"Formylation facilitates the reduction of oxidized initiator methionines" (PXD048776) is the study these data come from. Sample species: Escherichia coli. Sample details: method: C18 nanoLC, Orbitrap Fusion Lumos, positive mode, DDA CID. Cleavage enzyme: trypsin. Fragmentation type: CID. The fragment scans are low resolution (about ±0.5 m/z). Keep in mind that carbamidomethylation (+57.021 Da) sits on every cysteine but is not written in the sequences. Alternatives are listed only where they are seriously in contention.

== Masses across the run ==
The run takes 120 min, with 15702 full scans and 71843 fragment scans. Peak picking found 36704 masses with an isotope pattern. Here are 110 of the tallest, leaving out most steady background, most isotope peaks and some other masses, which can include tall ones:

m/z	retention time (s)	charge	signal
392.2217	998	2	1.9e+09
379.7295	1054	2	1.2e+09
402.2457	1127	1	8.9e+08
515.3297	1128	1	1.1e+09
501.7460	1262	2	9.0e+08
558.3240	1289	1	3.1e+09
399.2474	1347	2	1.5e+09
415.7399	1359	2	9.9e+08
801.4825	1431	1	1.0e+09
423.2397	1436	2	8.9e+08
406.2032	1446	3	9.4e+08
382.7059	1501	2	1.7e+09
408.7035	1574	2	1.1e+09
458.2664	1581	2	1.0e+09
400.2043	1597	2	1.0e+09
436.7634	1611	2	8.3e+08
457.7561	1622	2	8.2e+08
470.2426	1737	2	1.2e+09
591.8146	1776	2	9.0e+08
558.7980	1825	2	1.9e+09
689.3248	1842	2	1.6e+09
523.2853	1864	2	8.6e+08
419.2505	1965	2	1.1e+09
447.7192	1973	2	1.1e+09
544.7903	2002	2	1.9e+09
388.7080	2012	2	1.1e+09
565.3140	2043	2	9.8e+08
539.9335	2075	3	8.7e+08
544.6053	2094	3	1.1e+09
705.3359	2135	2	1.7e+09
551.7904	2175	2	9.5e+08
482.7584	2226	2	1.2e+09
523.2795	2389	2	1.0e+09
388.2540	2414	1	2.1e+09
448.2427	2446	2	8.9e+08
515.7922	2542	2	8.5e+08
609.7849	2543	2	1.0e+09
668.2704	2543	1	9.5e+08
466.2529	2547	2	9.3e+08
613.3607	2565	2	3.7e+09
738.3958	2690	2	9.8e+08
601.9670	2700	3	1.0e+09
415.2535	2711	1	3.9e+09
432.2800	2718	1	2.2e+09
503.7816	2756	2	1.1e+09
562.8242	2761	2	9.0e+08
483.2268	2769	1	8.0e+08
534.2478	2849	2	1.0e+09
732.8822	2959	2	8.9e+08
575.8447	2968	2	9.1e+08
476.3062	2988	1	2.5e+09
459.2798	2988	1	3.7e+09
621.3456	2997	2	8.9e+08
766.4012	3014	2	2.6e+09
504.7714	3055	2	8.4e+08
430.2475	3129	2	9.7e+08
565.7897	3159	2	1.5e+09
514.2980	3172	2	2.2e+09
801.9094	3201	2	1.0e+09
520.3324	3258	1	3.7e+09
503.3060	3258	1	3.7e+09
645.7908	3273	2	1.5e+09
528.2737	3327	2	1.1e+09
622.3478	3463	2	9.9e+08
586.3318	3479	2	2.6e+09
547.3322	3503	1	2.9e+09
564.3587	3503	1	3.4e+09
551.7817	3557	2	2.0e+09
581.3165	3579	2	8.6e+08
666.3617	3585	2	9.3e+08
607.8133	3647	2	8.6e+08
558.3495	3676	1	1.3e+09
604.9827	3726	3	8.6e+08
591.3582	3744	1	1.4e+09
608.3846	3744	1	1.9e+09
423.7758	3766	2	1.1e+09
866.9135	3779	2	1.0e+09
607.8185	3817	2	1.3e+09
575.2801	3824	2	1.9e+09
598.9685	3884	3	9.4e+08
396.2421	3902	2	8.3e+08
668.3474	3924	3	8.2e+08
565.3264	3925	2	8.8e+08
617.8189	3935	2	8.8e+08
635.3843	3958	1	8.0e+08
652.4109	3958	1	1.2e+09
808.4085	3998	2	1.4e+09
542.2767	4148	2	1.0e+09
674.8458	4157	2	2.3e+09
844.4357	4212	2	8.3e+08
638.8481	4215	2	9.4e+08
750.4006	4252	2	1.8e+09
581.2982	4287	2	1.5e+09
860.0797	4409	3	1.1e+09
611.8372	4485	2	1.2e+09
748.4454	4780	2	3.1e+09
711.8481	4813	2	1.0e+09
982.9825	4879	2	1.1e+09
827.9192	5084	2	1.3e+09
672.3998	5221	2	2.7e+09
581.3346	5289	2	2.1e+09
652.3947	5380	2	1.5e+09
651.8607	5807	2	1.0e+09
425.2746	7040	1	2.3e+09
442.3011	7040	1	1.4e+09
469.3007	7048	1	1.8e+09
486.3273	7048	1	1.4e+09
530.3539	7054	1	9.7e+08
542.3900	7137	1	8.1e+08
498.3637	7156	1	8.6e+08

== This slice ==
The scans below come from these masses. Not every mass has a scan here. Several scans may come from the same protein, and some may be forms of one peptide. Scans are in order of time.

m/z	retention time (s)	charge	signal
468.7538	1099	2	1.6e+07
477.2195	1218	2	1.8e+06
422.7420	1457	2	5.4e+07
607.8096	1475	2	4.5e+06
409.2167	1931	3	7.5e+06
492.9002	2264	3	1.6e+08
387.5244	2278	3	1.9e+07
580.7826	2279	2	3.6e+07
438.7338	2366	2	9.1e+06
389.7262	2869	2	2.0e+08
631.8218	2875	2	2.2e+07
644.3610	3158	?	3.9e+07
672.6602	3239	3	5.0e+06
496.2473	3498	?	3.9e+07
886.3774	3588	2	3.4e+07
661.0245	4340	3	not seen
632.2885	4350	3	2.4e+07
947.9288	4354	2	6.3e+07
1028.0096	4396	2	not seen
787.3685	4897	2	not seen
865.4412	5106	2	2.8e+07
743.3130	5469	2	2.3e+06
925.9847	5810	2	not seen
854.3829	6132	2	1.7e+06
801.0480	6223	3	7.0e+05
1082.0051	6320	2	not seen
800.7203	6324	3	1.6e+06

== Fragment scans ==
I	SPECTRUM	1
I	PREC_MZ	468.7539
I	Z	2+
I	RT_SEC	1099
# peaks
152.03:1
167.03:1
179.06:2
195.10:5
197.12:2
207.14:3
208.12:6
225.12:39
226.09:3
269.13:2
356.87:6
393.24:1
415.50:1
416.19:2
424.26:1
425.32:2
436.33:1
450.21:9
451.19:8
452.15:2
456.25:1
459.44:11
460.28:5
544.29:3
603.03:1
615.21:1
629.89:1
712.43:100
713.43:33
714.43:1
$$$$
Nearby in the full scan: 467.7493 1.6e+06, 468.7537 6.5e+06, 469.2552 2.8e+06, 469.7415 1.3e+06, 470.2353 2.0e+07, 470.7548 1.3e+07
Explained peaks:
y6+ 544.29
y8+ +PA 712.43
y8++ 356.87
y9++ +H 425.32
b2+ +SH 225.12
b5+ +PAG 450.21
b2-H2O+ 207.14
b2-NH3+ 208.12
a2+ 197.12
precursor-H2O++ 459.44
y8+ iso1 713.43
First choice: SHPAGALGAR
Certainty: very high

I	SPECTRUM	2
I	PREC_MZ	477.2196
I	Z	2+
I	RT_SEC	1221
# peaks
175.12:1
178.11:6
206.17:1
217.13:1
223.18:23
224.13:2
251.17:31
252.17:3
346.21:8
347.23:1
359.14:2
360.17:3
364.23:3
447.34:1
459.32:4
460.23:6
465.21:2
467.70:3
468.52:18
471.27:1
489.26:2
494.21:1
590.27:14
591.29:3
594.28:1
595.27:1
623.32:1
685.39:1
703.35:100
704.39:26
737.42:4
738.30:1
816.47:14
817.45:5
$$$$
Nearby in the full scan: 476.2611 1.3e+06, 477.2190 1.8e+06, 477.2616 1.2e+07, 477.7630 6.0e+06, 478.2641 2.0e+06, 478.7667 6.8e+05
Explained peaks:
y1+ +R 175.12
y3+ +SP 359.14
y4+ +T 460.23
y6+ +NY 737.42
b2+ +SE 217.13
b4+ +NY 494.21
y6-H2O++ 360.17
precursor-H2O++ 468.52
y6+ iso1 738.30
First choice: SENYTSPR
Certainty: high

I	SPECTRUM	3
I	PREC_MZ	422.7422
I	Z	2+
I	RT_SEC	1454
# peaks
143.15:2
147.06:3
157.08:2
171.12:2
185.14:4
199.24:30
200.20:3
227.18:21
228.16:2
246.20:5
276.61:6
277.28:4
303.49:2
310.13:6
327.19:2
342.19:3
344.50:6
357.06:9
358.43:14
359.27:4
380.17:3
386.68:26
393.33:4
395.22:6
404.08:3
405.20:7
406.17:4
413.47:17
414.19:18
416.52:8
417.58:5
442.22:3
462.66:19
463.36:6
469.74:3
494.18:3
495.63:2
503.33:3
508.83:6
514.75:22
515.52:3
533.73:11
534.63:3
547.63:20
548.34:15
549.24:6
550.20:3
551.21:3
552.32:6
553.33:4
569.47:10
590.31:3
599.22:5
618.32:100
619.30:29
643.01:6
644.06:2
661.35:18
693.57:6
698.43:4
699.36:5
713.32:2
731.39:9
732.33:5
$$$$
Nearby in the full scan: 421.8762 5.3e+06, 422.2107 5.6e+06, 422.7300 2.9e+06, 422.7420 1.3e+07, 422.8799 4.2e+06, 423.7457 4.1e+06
Explained peaks:
y1+ +K 147.06
y2+ +V 246.20
y4+ +QE 503.33
y5+ +D 618.32
y6+ +I 731.39
b2+ +II 227.18
b3+ +D 342.19
b5+ +QE 599.22
b6+ +V 698.43
a2+ 199.24
y5+ iso1 619.30
y6+ iso1 732.33
First choice: IIDQEVK
Certainty: low

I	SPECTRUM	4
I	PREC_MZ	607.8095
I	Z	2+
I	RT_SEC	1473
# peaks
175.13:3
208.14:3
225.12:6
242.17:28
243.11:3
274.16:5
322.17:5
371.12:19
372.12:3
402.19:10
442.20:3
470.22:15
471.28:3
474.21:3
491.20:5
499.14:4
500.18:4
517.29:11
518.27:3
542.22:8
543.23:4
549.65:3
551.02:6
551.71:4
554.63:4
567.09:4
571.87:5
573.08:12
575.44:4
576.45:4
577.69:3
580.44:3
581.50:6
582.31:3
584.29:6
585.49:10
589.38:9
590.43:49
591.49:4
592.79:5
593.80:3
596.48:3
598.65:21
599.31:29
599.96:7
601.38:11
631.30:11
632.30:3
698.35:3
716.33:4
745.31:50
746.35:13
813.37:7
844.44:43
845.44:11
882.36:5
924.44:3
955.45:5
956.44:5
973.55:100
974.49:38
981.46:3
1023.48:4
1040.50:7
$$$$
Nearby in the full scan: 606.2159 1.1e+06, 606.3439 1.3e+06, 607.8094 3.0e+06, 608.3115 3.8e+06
Explained peaks:
y1+ +R 175.13
y2+ +V 274.16
y3+ +Q 402.19
y4+ +D 517.29
y5+ +N 631.30
y6+ +N 745.31
y7+ +V 844.44
y8+ +E 973.55
b2+ +LQ 242.17
b3+ +E 371.12
b4+ +V 470.22
b5+ +N 584.29
b6+ +N 698.35
b7+ +D 813.37
b9+ +QV 1040.50
y4-NH3+ 500.18
y8-H2O+ 955.45
y8-NH3+ 956.44
b2-NH3+ 225.12
b8-NH3+ 924.44
b9-NH3+ 1023.48
a4+ 442.20
precursor-H2O++ 598.65
b3+ iso1 372.12
b4+ iso1 471.28
y4+ iso1 518.27
y5+ iso1 632.30
y6+ iso1 746.35
y7+ iso1 845.44
y8+ iso1 974.49
First choice: LQEVNNDQVR
Certainty: very high

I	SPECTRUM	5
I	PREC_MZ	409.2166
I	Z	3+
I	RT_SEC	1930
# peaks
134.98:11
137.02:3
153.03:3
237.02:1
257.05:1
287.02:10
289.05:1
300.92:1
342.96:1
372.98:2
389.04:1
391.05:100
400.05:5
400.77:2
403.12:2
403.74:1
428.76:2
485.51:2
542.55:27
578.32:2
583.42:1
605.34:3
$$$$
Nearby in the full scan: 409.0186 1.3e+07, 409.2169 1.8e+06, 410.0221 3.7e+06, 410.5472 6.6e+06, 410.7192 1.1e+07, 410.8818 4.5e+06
Explained peaks:
y8++ 485.51
y9++ +N 542.55
First choice: AANIILHCEGK
Certainty: high

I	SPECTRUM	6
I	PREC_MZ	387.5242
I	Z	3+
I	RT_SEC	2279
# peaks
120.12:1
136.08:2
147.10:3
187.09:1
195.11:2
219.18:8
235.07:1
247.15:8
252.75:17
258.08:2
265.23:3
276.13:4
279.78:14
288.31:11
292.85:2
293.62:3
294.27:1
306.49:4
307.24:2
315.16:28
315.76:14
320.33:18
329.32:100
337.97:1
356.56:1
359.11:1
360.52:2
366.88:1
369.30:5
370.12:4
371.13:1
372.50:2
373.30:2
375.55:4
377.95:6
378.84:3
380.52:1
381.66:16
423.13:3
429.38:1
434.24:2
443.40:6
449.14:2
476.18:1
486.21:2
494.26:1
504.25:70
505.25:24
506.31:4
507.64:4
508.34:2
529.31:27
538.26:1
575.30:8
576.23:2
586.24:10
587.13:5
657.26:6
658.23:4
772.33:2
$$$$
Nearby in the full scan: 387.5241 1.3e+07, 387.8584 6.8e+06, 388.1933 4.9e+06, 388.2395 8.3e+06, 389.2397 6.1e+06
Explained peaks:
y1+ +K 147.10
y2+ +E 276.13
y4+ +DL 504.25
y4++ 252.75
y5+ +A 575.30
y5++ 288.31
b4+ 423.13
b5+ +Y 586.24
b5++ 293.62
b6+ +A 657.26
b6++ 329.32
b7+ +D 772.33
b8++ +L 443.40
b9++ +E 507.64
y4-H2O+ 486.21
b6-H2O++ 320.33
precursor-H2O+++ 381.66
y4+ iso1 505.25
y5+ iso1 576.23
b5+ iso1 587.13
First choice: GHIDYADLEK
Certainty: very high

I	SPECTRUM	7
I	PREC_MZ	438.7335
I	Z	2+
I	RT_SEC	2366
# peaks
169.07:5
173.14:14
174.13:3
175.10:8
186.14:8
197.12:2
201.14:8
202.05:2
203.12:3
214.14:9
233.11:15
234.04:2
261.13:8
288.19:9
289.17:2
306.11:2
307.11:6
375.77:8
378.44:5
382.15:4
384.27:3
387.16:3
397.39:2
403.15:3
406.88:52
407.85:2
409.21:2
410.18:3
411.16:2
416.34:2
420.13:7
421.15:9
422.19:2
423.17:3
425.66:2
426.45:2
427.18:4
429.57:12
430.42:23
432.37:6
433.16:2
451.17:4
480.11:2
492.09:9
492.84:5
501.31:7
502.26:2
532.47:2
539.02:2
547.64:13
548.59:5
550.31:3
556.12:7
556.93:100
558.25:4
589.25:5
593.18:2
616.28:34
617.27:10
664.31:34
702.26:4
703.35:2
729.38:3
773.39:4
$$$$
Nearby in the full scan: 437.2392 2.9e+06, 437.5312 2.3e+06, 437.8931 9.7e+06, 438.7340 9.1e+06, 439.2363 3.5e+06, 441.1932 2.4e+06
Explained peaks:
y1+ +R 175.10
y2+ +L 288.19
y3+ +V 387.16
y4+ +N 501.31
y5+ +D 616.28
y6+ +L 729.38
b2+ +M(ox)L 261.13
b5+ +DNV 589.25
b6+ +L 702.26
a2+ 233.11
precursor-H2O++ 429.57
y4+ iso1 502.26
y5+ iso1 617.27
b6+ iso1 703.35
First choice: M(ox)LDNVLR
Certainty: very high

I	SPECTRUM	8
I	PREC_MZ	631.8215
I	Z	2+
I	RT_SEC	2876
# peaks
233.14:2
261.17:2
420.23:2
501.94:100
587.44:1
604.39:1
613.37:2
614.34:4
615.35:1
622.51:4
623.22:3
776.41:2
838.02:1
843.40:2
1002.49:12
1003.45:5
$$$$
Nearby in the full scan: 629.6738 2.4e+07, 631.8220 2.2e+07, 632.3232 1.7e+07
Explained peaks:
y4+ 420.23
y6+ +AI 604.39
y8+ +GD 776.41
y10+ +PE 1002.49
y10++ 501.94
b2+ +FL 261.17
b8+ 843.40
a2+ 233.14
y10+ iso1 1003.45
First choice: FLPEGDAISASR
Certainty: high

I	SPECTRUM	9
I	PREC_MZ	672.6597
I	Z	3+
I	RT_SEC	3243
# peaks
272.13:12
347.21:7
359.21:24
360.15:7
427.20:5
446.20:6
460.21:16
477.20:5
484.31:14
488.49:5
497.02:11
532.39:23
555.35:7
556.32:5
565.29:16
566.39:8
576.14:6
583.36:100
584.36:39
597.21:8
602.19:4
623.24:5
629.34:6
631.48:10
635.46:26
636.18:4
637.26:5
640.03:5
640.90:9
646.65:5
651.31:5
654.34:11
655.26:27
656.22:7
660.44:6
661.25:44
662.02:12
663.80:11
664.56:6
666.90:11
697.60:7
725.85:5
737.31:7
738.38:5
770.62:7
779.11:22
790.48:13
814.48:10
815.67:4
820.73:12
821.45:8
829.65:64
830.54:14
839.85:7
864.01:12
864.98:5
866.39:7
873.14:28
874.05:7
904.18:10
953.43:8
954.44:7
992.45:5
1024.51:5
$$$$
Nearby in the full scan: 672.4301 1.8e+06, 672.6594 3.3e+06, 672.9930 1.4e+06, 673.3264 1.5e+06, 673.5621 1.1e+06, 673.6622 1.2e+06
Against scan 2, this peptide measures about 1062.53 Da heavier. The peaks in common include that scan's y3+, y4+ and y6+.
Explained peaks:
y2+ +PR 272.13
y3+ +S 359.21
y4+ +T 460.21
y5+ +Y 623.24
y6+ +N 737.31
y7+ +E 866.39
y8+ +S 953.43
y8++ 477.20
y9+ +A 1024.51
b5+ 637.26
b8+ +ELI 992.45
b8++ 497.02
b9++ +A 532.39
b13++ 779.11
b14++ +T 829.65
b15++ +S 873.14
b11-H2O++ 631.48
b15-H2O++ 864.01
precursor-H2O+++ 666.90
y3+ iso1 360.15
First choice: QEEHIELIASENYTSPR
Certainty: very high

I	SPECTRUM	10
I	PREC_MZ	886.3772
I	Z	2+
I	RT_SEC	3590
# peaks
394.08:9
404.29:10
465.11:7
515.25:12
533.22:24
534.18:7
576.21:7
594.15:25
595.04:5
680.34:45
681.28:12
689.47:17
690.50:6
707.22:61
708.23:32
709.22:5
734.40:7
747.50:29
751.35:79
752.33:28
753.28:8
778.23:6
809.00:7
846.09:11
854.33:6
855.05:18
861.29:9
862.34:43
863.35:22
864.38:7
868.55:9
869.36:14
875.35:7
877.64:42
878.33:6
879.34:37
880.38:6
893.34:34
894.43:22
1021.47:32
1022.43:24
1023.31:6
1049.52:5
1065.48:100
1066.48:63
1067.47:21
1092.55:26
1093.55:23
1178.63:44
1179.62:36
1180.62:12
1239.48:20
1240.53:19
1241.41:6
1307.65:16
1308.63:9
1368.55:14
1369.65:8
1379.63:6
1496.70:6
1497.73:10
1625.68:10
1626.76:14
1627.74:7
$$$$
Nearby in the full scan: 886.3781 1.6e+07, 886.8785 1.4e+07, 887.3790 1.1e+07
Explained peaks:
y3+ +QEK 404.29
y4+ +E 533.22
y5+ +M(ox) 680.34
y6+ +A 751.35
y7+ +Q 879.34
y8+ +W 1065.48
y9+ +L 1178.63
y10+ +E 1307.65
y12++ +DA 747.50
b3+ +DYD 394.08
b4+ +A 465.11
b5+ +E 594.15
b6+ +L 707.22
b7+ +W 893.34
b8+ +Q 1021.47
b9+ +A 1092.55
b10+ +M(ox) 1239.48
b11+ +E 1368.55
b12+ +Q 1496.70
b13+ +E 1625.68
y4-H2O+ 515.25
y6-NH3+ 734.40
y7-H2O+ 861.29
y7-NH3+ 862.34
b5-H2O+ 576.21
b7-H2O+ 875.35
precursor-H2O++ 877.64
y4+ iso1 534.18
b5+ iso1 595.04
y5+ iso1 681.28
b6+ iso1 708.23
y6+ iso1 752.33
y7-NH3+ iso1 863.35
y7+ iso1 880.38
b7+ iso1 894.43
b8+ iso1 1022.43
y8+ iso1 1066.48
y9+ iso1 1179.62
b10+ iso1 1240.53
y10+ iso1 1308.63
b11+ iso1 1369.65
First choice: DYDAELWQAM(ox)EQEK
Certainty: very high

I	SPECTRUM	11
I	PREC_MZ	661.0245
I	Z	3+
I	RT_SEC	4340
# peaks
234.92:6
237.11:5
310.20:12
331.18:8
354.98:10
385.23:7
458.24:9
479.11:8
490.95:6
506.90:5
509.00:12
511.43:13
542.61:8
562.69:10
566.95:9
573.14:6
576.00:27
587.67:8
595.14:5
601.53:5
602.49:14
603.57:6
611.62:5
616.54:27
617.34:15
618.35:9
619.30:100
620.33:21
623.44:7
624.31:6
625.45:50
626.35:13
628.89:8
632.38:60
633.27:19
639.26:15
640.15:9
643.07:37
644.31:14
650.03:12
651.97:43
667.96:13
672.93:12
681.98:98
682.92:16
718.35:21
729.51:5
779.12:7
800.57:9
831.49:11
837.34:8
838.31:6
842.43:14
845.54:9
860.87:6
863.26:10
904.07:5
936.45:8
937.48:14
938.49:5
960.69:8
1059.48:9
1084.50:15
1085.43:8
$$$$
Explained peaks:
y5+ 619.30
y5++ 310.20
y6+ +V 718.35
y7+ +L 831.49
y8+ +E 960.69
y9+ +V 1059.48
y16++ 860.87
b10++ 511.43
b11++ +E 576.00
b12++ +L 632.38
b13++ +V 681.98
b17++ 904.07
b11-H2O++ 566.95
b13-H2O++ 672.93
y5+ iso1 620.33
First choice: LM(ox)ASHPGLVVELVPM(ox)VTR
Certainty: high

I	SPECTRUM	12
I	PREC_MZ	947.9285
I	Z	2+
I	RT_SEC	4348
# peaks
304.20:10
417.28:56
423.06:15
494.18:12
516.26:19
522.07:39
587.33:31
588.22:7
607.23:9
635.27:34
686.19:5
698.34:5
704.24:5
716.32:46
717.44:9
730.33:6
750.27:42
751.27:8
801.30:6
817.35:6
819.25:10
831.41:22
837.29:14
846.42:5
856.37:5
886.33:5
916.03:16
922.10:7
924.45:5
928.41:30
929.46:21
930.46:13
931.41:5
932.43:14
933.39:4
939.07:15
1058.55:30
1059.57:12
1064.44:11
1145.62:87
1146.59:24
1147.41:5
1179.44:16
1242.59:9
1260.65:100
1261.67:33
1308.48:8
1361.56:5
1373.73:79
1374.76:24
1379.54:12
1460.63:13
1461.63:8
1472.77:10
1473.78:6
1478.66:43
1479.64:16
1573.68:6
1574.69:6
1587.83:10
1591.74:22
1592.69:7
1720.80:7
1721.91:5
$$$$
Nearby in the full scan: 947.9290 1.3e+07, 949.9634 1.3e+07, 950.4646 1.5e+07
Explained peaks:
y2+ +ER 304.20
y3+ +I 417.28
y4+ +V 516.26
y5+ +A 587.33
y6+ +E 716.32
y7+ +D 831.41
y9+ +IN 1058.55
y10+ +S 1145.62
y11+ +D 1260.65
y12+ +L 1373.73
y13+ +V 1472.77
y14+ +D 1587.83
b3+ +M(ox)CD 423.06
b4+ +V 522.07
b5+ +L 635.27
b6+ +D 750.27
b7+ +S 837.29
b9+ +IN 1064.44
b10+ +D 1179.44
b11+ +E 1308.48
b12+ +A 1379.54
b13+ +V 1478.66
b14+ +I 1591.74
b15+ +E 1720.80
y6-H2O+ 698.34
y8-NH3+ 928.41
y11-H2O+ 1242.59
b7-H2O+ 819.25
b8-H2O+ 932.43
b12-H2O+ 1361.56
b13-H2O+ 1460.63
b14-H2O+ 1573.68
a4+ 494.18
a5+ 607.23
precursor-H2O++ 939.07
y5+ iso1 588.22
y6+ iso1 717.44
b6+ iso1 751.27
y8-NH3+ iso1 929.46
y9+ iso1 1059.57
y10+ iso1 1146.59
y11+ iso1 1261.67
y12+ iso1 1374.76
b13-H2O+ iso1 1461.63
y13+ iso1 1473.78
b13+ iso1 1479.64
b14+ iso1 1592.69
b15+ iso1 1721.91
First choice: M(ox)CDVLDSINDEAVIER
Certainty: very high

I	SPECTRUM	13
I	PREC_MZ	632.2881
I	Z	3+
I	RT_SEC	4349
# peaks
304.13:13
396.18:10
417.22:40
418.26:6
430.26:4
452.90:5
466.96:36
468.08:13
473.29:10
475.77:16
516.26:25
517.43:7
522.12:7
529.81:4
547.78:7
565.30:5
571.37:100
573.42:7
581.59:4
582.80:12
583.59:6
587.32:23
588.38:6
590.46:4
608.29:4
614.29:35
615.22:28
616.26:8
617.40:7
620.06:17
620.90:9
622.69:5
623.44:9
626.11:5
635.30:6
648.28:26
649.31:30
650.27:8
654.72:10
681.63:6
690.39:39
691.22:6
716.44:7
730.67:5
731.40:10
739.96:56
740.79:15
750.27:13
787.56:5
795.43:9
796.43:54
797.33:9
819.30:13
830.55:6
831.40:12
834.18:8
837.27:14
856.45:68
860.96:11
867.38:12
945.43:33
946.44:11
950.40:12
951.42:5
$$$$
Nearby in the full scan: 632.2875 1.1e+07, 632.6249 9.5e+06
Same neutral mass as scan 12, at another charge and at about the same time. The peaks in common include scan 12's b6+, b7+, y2+, y3+, y4+, y5+, y6+ and y7+.
Explained peaks:
y2+ +ER 304.13
y3+ +I 417.22
y4+ +V 516.26
y5+ +A 587.32
y6+ +E 716.44
y7+ +D 831.40
y8+ +N 945.43
y8++ 473.29
y9++ +I 529.81
y10++ +S 573.42
b4+ 522.12
b5+ +L 635.30
b6+ +D 750.27
b7+ +S 837.27
b8+ +I 950.40
b8++ 475.77
b11++ +NDE 654.72
b12++ +A 690.39
b13++ +V 739.96
b14++ +I 796.43
b15++ +E 860.96
b7-H2O+ 819.30
b8-H2O++ 466.96
y3+ iso1 418.26
y4+ iso1 517.43
y5+ iso1 588.38
y8+ iso1 946.44
b8+ iso1 951.42
First choice: M(ox)CDVLDSINDEAVIER
Certainty: very high

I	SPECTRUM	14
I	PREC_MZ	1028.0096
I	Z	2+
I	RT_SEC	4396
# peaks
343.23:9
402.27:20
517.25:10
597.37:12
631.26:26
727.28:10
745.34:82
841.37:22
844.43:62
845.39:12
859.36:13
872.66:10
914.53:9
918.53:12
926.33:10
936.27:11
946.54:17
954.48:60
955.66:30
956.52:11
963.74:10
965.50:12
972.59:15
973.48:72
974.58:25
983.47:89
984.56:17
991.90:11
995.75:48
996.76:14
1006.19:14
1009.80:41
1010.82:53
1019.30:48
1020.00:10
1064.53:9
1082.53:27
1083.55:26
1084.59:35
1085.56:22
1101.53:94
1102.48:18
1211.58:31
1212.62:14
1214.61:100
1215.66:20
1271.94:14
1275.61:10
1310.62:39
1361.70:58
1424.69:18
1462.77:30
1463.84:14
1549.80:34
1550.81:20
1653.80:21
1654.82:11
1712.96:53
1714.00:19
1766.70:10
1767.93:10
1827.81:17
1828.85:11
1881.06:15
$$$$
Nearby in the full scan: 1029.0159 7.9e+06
Compared with scan 4, the neutral mass is about 840.40 Da heavier. Shared peaks include that scan's y3+, y4+, y5+, y6+, y7+ and y8+. Shifted by that mass: scan 4's b2+ to 1082.53 (b9+ here), b3+ to 1211.58 (b10+ here), b4+ to 1310.62 (b11+ here), b5+ to 1424.69 (b12+ here), b7+ to 1653.80 (b14+ here).
Explained peaks:
y3+ +QVR 402.27
y4+ +D 517.25
y5+ +N 631.26
y6+ +N 745.34
y7+ +V 844.43
y8+ +E 973.48
y9+ +Q 1101.53
y10+ +L 1214.61
y11+ +F 1361.70
y12+ +T 1462.77
y13+ +S 1549.80
y14+ +Y 1712.96
y15+ +D 1827.81
y15++ 914.53
b3+ +KVD 343.23
b7+ 841.37
b8+ +L 954.48
b9+ +Q 1082.53
b10+ +E 1211.58
b11+ +V 1310.62
b12+ +N 1424.69
b14+ +ND 1653.80
y6-H2O+ 727.28
b9-H2O+ 1064.53
precursor-H2O++ 1019.30
y7+ iso1 845.39
b8+ iso1 955.66
y8+ iso1 974.58
y9+ iso1 1102.48
b10+ iso1 1212.62
y10+ iso1 1215.66
y12+ iso1 1463.84
y13+ iso1 1550.81
b14+ iso1 1654.82
y14+ iso1 1714.00
y15+ iso1 1828.85
First choice: KVDYSTFLQEVNNDQVR
Certainty: very high

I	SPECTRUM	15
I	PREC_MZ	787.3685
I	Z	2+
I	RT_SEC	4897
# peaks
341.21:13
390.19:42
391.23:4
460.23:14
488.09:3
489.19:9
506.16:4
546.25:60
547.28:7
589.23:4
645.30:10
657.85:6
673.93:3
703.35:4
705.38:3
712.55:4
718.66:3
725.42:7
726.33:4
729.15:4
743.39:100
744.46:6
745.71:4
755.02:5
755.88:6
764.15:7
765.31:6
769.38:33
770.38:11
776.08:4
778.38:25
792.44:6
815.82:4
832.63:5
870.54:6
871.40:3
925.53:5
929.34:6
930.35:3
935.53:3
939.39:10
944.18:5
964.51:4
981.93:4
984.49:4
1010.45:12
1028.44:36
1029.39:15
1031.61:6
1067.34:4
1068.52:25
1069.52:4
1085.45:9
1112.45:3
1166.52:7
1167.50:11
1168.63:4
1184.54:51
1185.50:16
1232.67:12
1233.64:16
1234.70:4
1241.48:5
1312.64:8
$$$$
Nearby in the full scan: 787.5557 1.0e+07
Explained peaks:
y4+ 390.19
y5+ +V 489.19
y6+ +G 546.25
y7+ +V 645.30
y8+ +F 792.44
y9+ +M(ox) 939.39
y10+ +E 1068.52
y11+ +V 1167.50
y12++ +F 657.85
b5+ 506.16
b8+ +EM(ox)F 929.34
b9+ +V 1028.44
b10+ +G 1085.45
b11+ +V 1184.54
b12+ +G 1241.48
b13+ +A 1312.64
b9-H2O+ 1010.45
b11-H2O+ 1166.52
precursor-H2O++ 778.38
y4+ iso1 391.23
y6+ iso1 547.28
b8+ iso1 930.35
b9+ iso1 1029.39
y10+ iso1 1069.52
y11+ iso1 1168.63
b11+ iso1 1185.50
First choice: GSDFVEM(ox)FVGVGASR
Certainty: very high

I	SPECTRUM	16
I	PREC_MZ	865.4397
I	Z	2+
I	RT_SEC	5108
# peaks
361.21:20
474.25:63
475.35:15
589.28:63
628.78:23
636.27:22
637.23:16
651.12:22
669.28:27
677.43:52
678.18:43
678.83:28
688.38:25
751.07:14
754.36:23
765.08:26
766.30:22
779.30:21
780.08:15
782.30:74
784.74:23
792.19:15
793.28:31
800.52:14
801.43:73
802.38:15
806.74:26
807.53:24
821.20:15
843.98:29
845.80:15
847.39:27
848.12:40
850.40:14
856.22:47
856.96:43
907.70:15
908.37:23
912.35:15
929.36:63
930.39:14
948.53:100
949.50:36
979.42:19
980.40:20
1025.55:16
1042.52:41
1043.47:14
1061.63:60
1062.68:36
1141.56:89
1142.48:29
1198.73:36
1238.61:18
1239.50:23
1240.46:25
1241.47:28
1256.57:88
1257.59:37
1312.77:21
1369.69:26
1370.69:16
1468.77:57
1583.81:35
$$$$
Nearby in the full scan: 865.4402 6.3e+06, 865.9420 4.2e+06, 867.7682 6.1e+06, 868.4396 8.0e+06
Explained peaks:
y3+ +VDK 361.21
y4+ +L 474.25
y5+ +D 589.28
y6+ +V 688.38
y7+ +L 801.43
y8+ +F 948.53
y9+ +L 1061.63
y10+ +H 1198.73
y11+ +N 1312.77
y13++ +TD 765.08
y14++ +G 793.28
b7+ 669.28
b8+ +L 782.30
b9+ +F 929.36
b10+ +L 1042.52
b11+ +V 1141.56
b12+ +D 1256.57
b12++ 628.78
b13+ +L 1369.69
b14+ +V 1468.77
b15+ +D 1583.81
b9-NH3+ 912.35
b10-NH3+ 1025.55
b12-H2O+ 1238.61
b12-NH3+ 1239.50
a8+ 754.36
precursor-H2O++ 856.22
y4+ iso1 475.35
y7+ iso1 802.38
b9+ iso1 930.39
y8+ iso1 949.50
b10+ iso1 1043.47
y9+ iso1 1062.68
b11+ iso1 1142.48
b12+ iso1 1257.59
b13+ iso1 1370.69
First choice: SGGTDNHLFLVDLVDK
Certainty: very high

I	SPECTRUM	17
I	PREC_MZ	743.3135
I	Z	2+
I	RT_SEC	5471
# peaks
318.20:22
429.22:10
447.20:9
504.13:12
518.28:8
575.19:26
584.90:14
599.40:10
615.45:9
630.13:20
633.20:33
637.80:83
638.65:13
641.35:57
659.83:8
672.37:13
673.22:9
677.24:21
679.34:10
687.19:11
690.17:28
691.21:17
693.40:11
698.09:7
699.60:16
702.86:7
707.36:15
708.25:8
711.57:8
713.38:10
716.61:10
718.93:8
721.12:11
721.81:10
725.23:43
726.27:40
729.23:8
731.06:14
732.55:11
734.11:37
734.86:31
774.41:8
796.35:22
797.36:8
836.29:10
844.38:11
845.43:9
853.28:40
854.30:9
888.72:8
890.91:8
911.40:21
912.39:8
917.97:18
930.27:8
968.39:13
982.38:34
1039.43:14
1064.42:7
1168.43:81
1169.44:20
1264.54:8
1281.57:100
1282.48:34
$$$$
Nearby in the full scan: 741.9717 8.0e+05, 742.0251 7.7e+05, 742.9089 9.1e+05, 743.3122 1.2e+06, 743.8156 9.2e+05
Explained peaks:
y2+ +LW 318.20
y3+ +E 447.20
y4+ +A 518.28
y5+ +D 633.20
y6+ +Y 796.35
y7+ +D 911.40
y8+ +A 982.38
b4+ 504.13
b5+ +A 575.19
b6+ +D 690.17
b7+ +Y 853.28
b8+ +D 968.39
b9+ +A 1039.43
b10+ +E 1168.43
b11+ +L 1281.57
y3-H2O+ 429.22
b7-NH3+ 836.29
b11-NH3+ 1264.54
precursor-H2O++ 734.11
b6+ iso1 691.21
y6+ iso1 797.36
b7+ iso1 854.30
y7+ iso1 912.39
b10+ iso1 1169.44
b11+ iso1 1282.48
First choice: EM(ox)NIADYDAELW
Certainty: very high

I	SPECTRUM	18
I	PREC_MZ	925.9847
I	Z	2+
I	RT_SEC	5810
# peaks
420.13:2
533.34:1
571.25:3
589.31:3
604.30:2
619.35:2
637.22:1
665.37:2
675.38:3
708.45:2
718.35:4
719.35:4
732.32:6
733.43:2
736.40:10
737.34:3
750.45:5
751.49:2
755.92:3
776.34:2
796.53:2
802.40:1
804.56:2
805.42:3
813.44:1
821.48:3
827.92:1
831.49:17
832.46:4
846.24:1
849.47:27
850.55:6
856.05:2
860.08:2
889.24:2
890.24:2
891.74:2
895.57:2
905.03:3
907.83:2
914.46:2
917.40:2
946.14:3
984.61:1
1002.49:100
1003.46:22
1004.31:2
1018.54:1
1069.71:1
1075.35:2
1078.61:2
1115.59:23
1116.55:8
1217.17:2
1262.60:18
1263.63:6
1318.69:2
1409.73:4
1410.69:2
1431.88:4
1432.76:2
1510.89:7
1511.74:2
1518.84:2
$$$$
Relative to scan 8, the neutral mass is about 588.33 Da heavier. Recurring here: that scan's y4+, y6+, y8+ and y10+. Moved by the same mass: that scan's b2+ to 849.47 (b8+ here), b8+ to 1431.88 (b14+ here).
Explained peaks:
y4+ 420.13
y5+ +I 533.34
y6+ +A 604.30
y8+ +GD 776.34
y10+ +PE 1002.49
y11+ +L 1115.59
y12+ +F 1262.60
y13+ +F 1409.73
y14+ +T 1510.89
y14++ 755.92
y15++ +V 805.42
b6+ 589.31
b7+ +F 736.40
b8+ +L 849.47
b13+ 1318.69
b14+ +I 1431.88
y15-H2O++ 796.53
b6-H2O+ 571.25
b7-H2O+ 718.35
b8-H2O+ 831.49
a8+ 821.48
b7+ iso1 737.34
b8+ iso1 850.55
y10+ iso1 1003.46
y11+ iso1 1116.55
y12+ iso1 1263.63
y13+ iso1 1410.69
b14+ iso1 1432.76
y14+ iso1 1511.74
First choice: ALGVTFFLPEGDAISASR
Certainty: very high

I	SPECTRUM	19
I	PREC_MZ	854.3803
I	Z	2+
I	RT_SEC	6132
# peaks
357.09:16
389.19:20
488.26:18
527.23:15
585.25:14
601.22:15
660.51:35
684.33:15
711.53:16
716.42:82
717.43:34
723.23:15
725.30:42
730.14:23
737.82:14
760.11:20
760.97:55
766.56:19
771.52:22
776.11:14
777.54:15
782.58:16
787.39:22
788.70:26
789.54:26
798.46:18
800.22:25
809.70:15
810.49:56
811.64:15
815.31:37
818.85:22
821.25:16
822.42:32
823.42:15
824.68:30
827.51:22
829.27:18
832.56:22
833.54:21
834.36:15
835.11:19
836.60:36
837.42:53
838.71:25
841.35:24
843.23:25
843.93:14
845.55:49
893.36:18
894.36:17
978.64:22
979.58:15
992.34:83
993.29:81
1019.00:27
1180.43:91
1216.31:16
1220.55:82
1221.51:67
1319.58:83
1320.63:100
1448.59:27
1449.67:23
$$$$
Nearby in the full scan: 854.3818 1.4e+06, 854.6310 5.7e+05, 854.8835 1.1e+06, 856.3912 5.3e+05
Explained peaks:
y3+ +EQL 389.19
y4+ +V 488.26
y6+ +DI 716.42
y7+ +V 815.31
y8+ +Y 978.64
b5+ 601.22
b6+ +E 730.14
b7+ +Y 893.36
b8+ +V 992.34
b10+ +DI 1220.55
b11+ +V 1319.58
b12+ +E 1448.59
y7-NH3+ 798.46
precursor-H2O++ 845.55
y6+ iso1 717.43
y8+ iso1 979.58
b10+ iso1 1221.51
b12+ iso1 1449.67
First choice: YYGGCEYVDIVEQL
Certainty: very high

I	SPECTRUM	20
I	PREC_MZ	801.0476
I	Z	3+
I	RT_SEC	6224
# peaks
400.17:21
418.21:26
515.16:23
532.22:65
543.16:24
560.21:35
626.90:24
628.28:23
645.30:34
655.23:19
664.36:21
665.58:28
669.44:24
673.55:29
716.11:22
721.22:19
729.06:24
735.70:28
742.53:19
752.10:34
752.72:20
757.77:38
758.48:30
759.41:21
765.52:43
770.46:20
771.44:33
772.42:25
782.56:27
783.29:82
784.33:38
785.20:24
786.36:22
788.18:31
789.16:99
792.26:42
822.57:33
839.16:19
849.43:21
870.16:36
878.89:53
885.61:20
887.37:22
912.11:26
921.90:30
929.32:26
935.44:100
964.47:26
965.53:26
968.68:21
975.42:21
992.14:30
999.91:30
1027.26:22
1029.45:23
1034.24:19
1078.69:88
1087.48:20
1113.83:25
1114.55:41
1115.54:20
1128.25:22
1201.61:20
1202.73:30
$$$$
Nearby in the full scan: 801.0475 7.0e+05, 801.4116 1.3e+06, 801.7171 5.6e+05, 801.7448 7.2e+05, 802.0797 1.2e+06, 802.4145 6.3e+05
Explained peaks:
y4+ 418.21
y5+ +N 532.22
y6+ +L 645.30
y7+ +L 758.48
y8+ +E 887.37
y10+ +AE 1087.48
b7+ 669.44
b12+ 1201.61
b15++ +LAE 757.77
b16++ +E 822.57
b17++ +L 878.89
b18++ +L 935.44
b21++ +NN(deam)G 1078.69
y4-H2O+ 400.17
y5-NH3+ 515.16
y6-NH3+ 628.28
b17-H2O++ 870.16
First choice: GAPQDAEQM(ox)GISLAEELLNN(deam)GAR
Certainty: moderate

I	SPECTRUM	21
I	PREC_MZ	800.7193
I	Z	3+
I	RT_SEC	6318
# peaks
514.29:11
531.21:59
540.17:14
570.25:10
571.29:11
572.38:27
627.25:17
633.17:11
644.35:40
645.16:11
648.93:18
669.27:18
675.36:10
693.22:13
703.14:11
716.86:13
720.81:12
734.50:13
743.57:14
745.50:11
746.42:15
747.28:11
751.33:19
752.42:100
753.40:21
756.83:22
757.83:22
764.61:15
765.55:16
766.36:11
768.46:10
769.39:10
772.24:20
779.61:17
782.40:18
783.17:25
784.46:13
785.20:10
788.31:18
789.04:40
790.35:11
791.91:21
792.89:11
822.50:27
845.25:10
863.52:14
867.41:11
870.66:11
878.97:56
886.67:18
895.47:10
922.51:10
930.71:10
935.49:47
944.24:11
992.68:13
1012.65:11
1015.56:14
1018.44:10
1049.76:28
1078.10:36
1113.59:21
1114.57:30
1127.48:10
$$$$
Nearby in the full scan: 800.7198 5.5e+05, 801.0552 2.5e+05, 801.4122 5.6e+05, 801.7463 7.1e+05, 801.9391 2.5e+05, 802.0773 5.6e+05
Explained peaks:
y5+ 531.21
y6+ +L 644.35
y8+ +EL 886.67
y9+ +E 1015.56
b6+ 540.17
b7+ +E 669.27
b11+ 1114.57
b16++ 822.50
b17++ +L 878.97
b18++ +L 935.49
b19++ +N 992.68
b20++ +N 1049.76
b21++ +G 1078.10
b22++ +A 1113.59
y6+ iso1 645.16
First choice: GAPQDAEQM(ox)GISLAEELLNNGAR
Certainty: high

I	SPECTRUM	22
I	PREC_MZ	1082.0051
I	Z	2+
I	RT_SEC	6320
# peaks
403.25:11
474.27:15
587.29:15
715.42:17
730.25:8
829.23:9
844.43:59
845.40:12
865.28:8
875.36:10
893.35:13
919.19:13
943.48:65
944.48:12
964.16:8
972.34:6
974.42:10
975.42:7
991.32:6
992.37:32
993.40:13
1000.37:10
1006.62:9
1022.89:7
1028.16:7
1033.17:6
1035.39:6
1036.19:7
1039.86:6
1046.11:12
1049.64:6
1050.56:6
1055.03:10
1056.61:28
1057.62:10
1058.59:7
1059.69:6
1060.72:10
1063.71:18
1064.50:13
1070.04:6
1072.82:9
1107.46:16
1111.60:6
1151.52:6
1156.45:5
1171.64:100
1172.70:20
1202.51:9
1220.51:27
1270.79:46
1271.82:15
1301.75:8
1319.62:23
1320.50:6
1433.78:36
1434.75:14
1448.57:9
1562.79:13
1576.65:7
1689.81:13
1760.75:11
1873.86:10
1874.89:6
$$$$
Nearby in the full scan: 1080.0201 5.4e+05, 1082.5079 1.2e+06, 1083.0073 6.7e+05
Against scan 19, the neutral mass is about 455.25 Da heavier. Shared peaks include scan 19's b6+, b7+, b8+, b10+, b11+ and b12+. Shifted by that mass: that scan's y3+ to 844.43 (y7+ here), y4+ to 943.48 (y8+ here), y6+ to 1171.64 (y10+ here), y7+ to 1270.79 (y11+ here), y8+ to 1433.78 (y12+ here).
Explained peaks:
y3+ +IDR 403.25
y4+ +A 474.27
y5+ +L 587.29
y6+ +Q 715.42
y7+ +E 844.43
y8+ +V 943.48
y9+ +I 1056.61
y10+ +D 1171.64
y11+ +V 1270.79
y12+ +Y 1433.78
y13+ +E 1562.79
y16++ +GGC 919.19
y17++ +Y 1000.37
b6+ 730.25
b7+ +Y 893.35
b8+ +V 992.37
b9+ +D 1107.46
b10+ +I 1220.51
b11+ +V 1319.62
b12+ +E 1448.57
b13+ +Q 1576.65
b14+ +L 1689.81
b15+ +A 1760.75
b16+ +I 1873.86
b7-H2O+ 875.36
b8-H2O+ 974.42
b10-H2O+ 1202.51
a7+ 865.28
precursor-H2O++ 1072.82
y7+ iso1 845.40
y8+ iso1 944.48
b8-H2O+ iso1 975.42
b8+ iso1 993.40
y9+ iso1 1057.62
y10+ iso1 1172.70
y11+ iso1 1271.82
b11+ iso1 1320.50
y12+ iso1 1434.75
b16+ iso1 1874.89
First choice: YYGGCEYVDIVEQLAIDR
Certainty: very high

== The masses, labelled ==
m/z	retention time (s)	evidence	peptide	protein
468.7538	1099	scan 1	SHPAGALGAR	gutQ
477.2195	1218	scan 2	SENYTSPR	glyA
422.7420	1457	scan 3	IIDQEVK (uncertain)	ftsH, if the peptide is right
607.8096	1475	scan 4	LQEVNNDQVR	ftsH
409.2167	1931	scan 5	AANIILHCEGK	gutQ
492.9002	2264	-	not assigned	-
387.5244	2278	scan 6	GHIDYADLEK	glyA
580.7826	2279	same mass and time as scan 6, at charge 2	GHIDYADLEK	glyA
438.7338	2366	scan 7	M(ox)LDNVLR	hemC
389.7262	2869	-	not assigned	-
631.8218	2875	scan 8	FLPEGDAISASR	ftsH
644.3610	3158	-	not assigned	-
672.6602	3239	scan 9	QEEHIELIASENYTSPR	glyA
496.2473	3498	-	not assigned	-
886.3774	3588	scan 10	DYDAELWQAM(ox)EQEK	glyA
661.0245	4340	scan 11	LM(ox)ASHPGLVVELVPM(ox)VTR	hemC
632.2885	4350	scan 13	M(ox)CDVLDSINDEAVIER	glyA
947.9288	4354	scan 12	M(ox)CDVLDSINDEAVIER	glyA
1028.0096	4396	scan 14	KVDYSTFLQEVNNDQVR	ftsH
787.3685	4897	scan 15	GSDFVEM(ox)FVGVGASR	ftsH
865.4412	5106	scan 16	SGGTDNHLFLVDLVDK	glyA
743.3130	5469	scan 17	EM(ox)NIADYDAELW	glyA
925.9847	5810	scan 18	ALGVTFFLPEGDAISASR	ftsH
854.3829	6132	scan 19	YYGGCEYVDIVEQL	glyA
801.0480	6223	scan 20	GAPQDAEQM(ox)GISLAEELLNN(deam)GAR (uncertain)	hemC, if the peptide is right
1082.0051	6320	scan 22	YYGGCEYVDIVEQLAIDR	glyA
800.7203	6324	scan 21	GAPQDAEQM(ox)GISLAEELLNNGAR	hemC

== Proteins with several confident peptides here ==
- Scans 1 and 5: 2 peptides of Arabinose 5-phosphate isomerase GutQ (gutQ, Q8X4S5). These scans cover residues 34-44 and 185-194 of its 321 residues.
- Scans 2, 6, 9, 10, 12, 13, 16, 17, 19 and 22: 9 peptides of Serine hydroxymethyltransferase (glyA, Q8XA55). These scans cover residues 5-23, 26-42, 64-81, 151-160, 311-326 and 386-401 of its 417 residues.
- Scans 4, 8, 14, 15 and 18: 5 peptides of ATP-dependent zinc metalloprotease FtsH (ftsH, Q8X9L0). These scans cover residues 31-47, 218-232 and 442-459 of its 644 residues. Scan 3 may belong here too.
- Scans 7, 11 and 21: 3 peptides of Porphobilinogen deaminase (hemC, Q8XAP3). These scans cover residues 1-7, 27-44 and 278-300 of its 313 residues. Scan 20 may belong here too.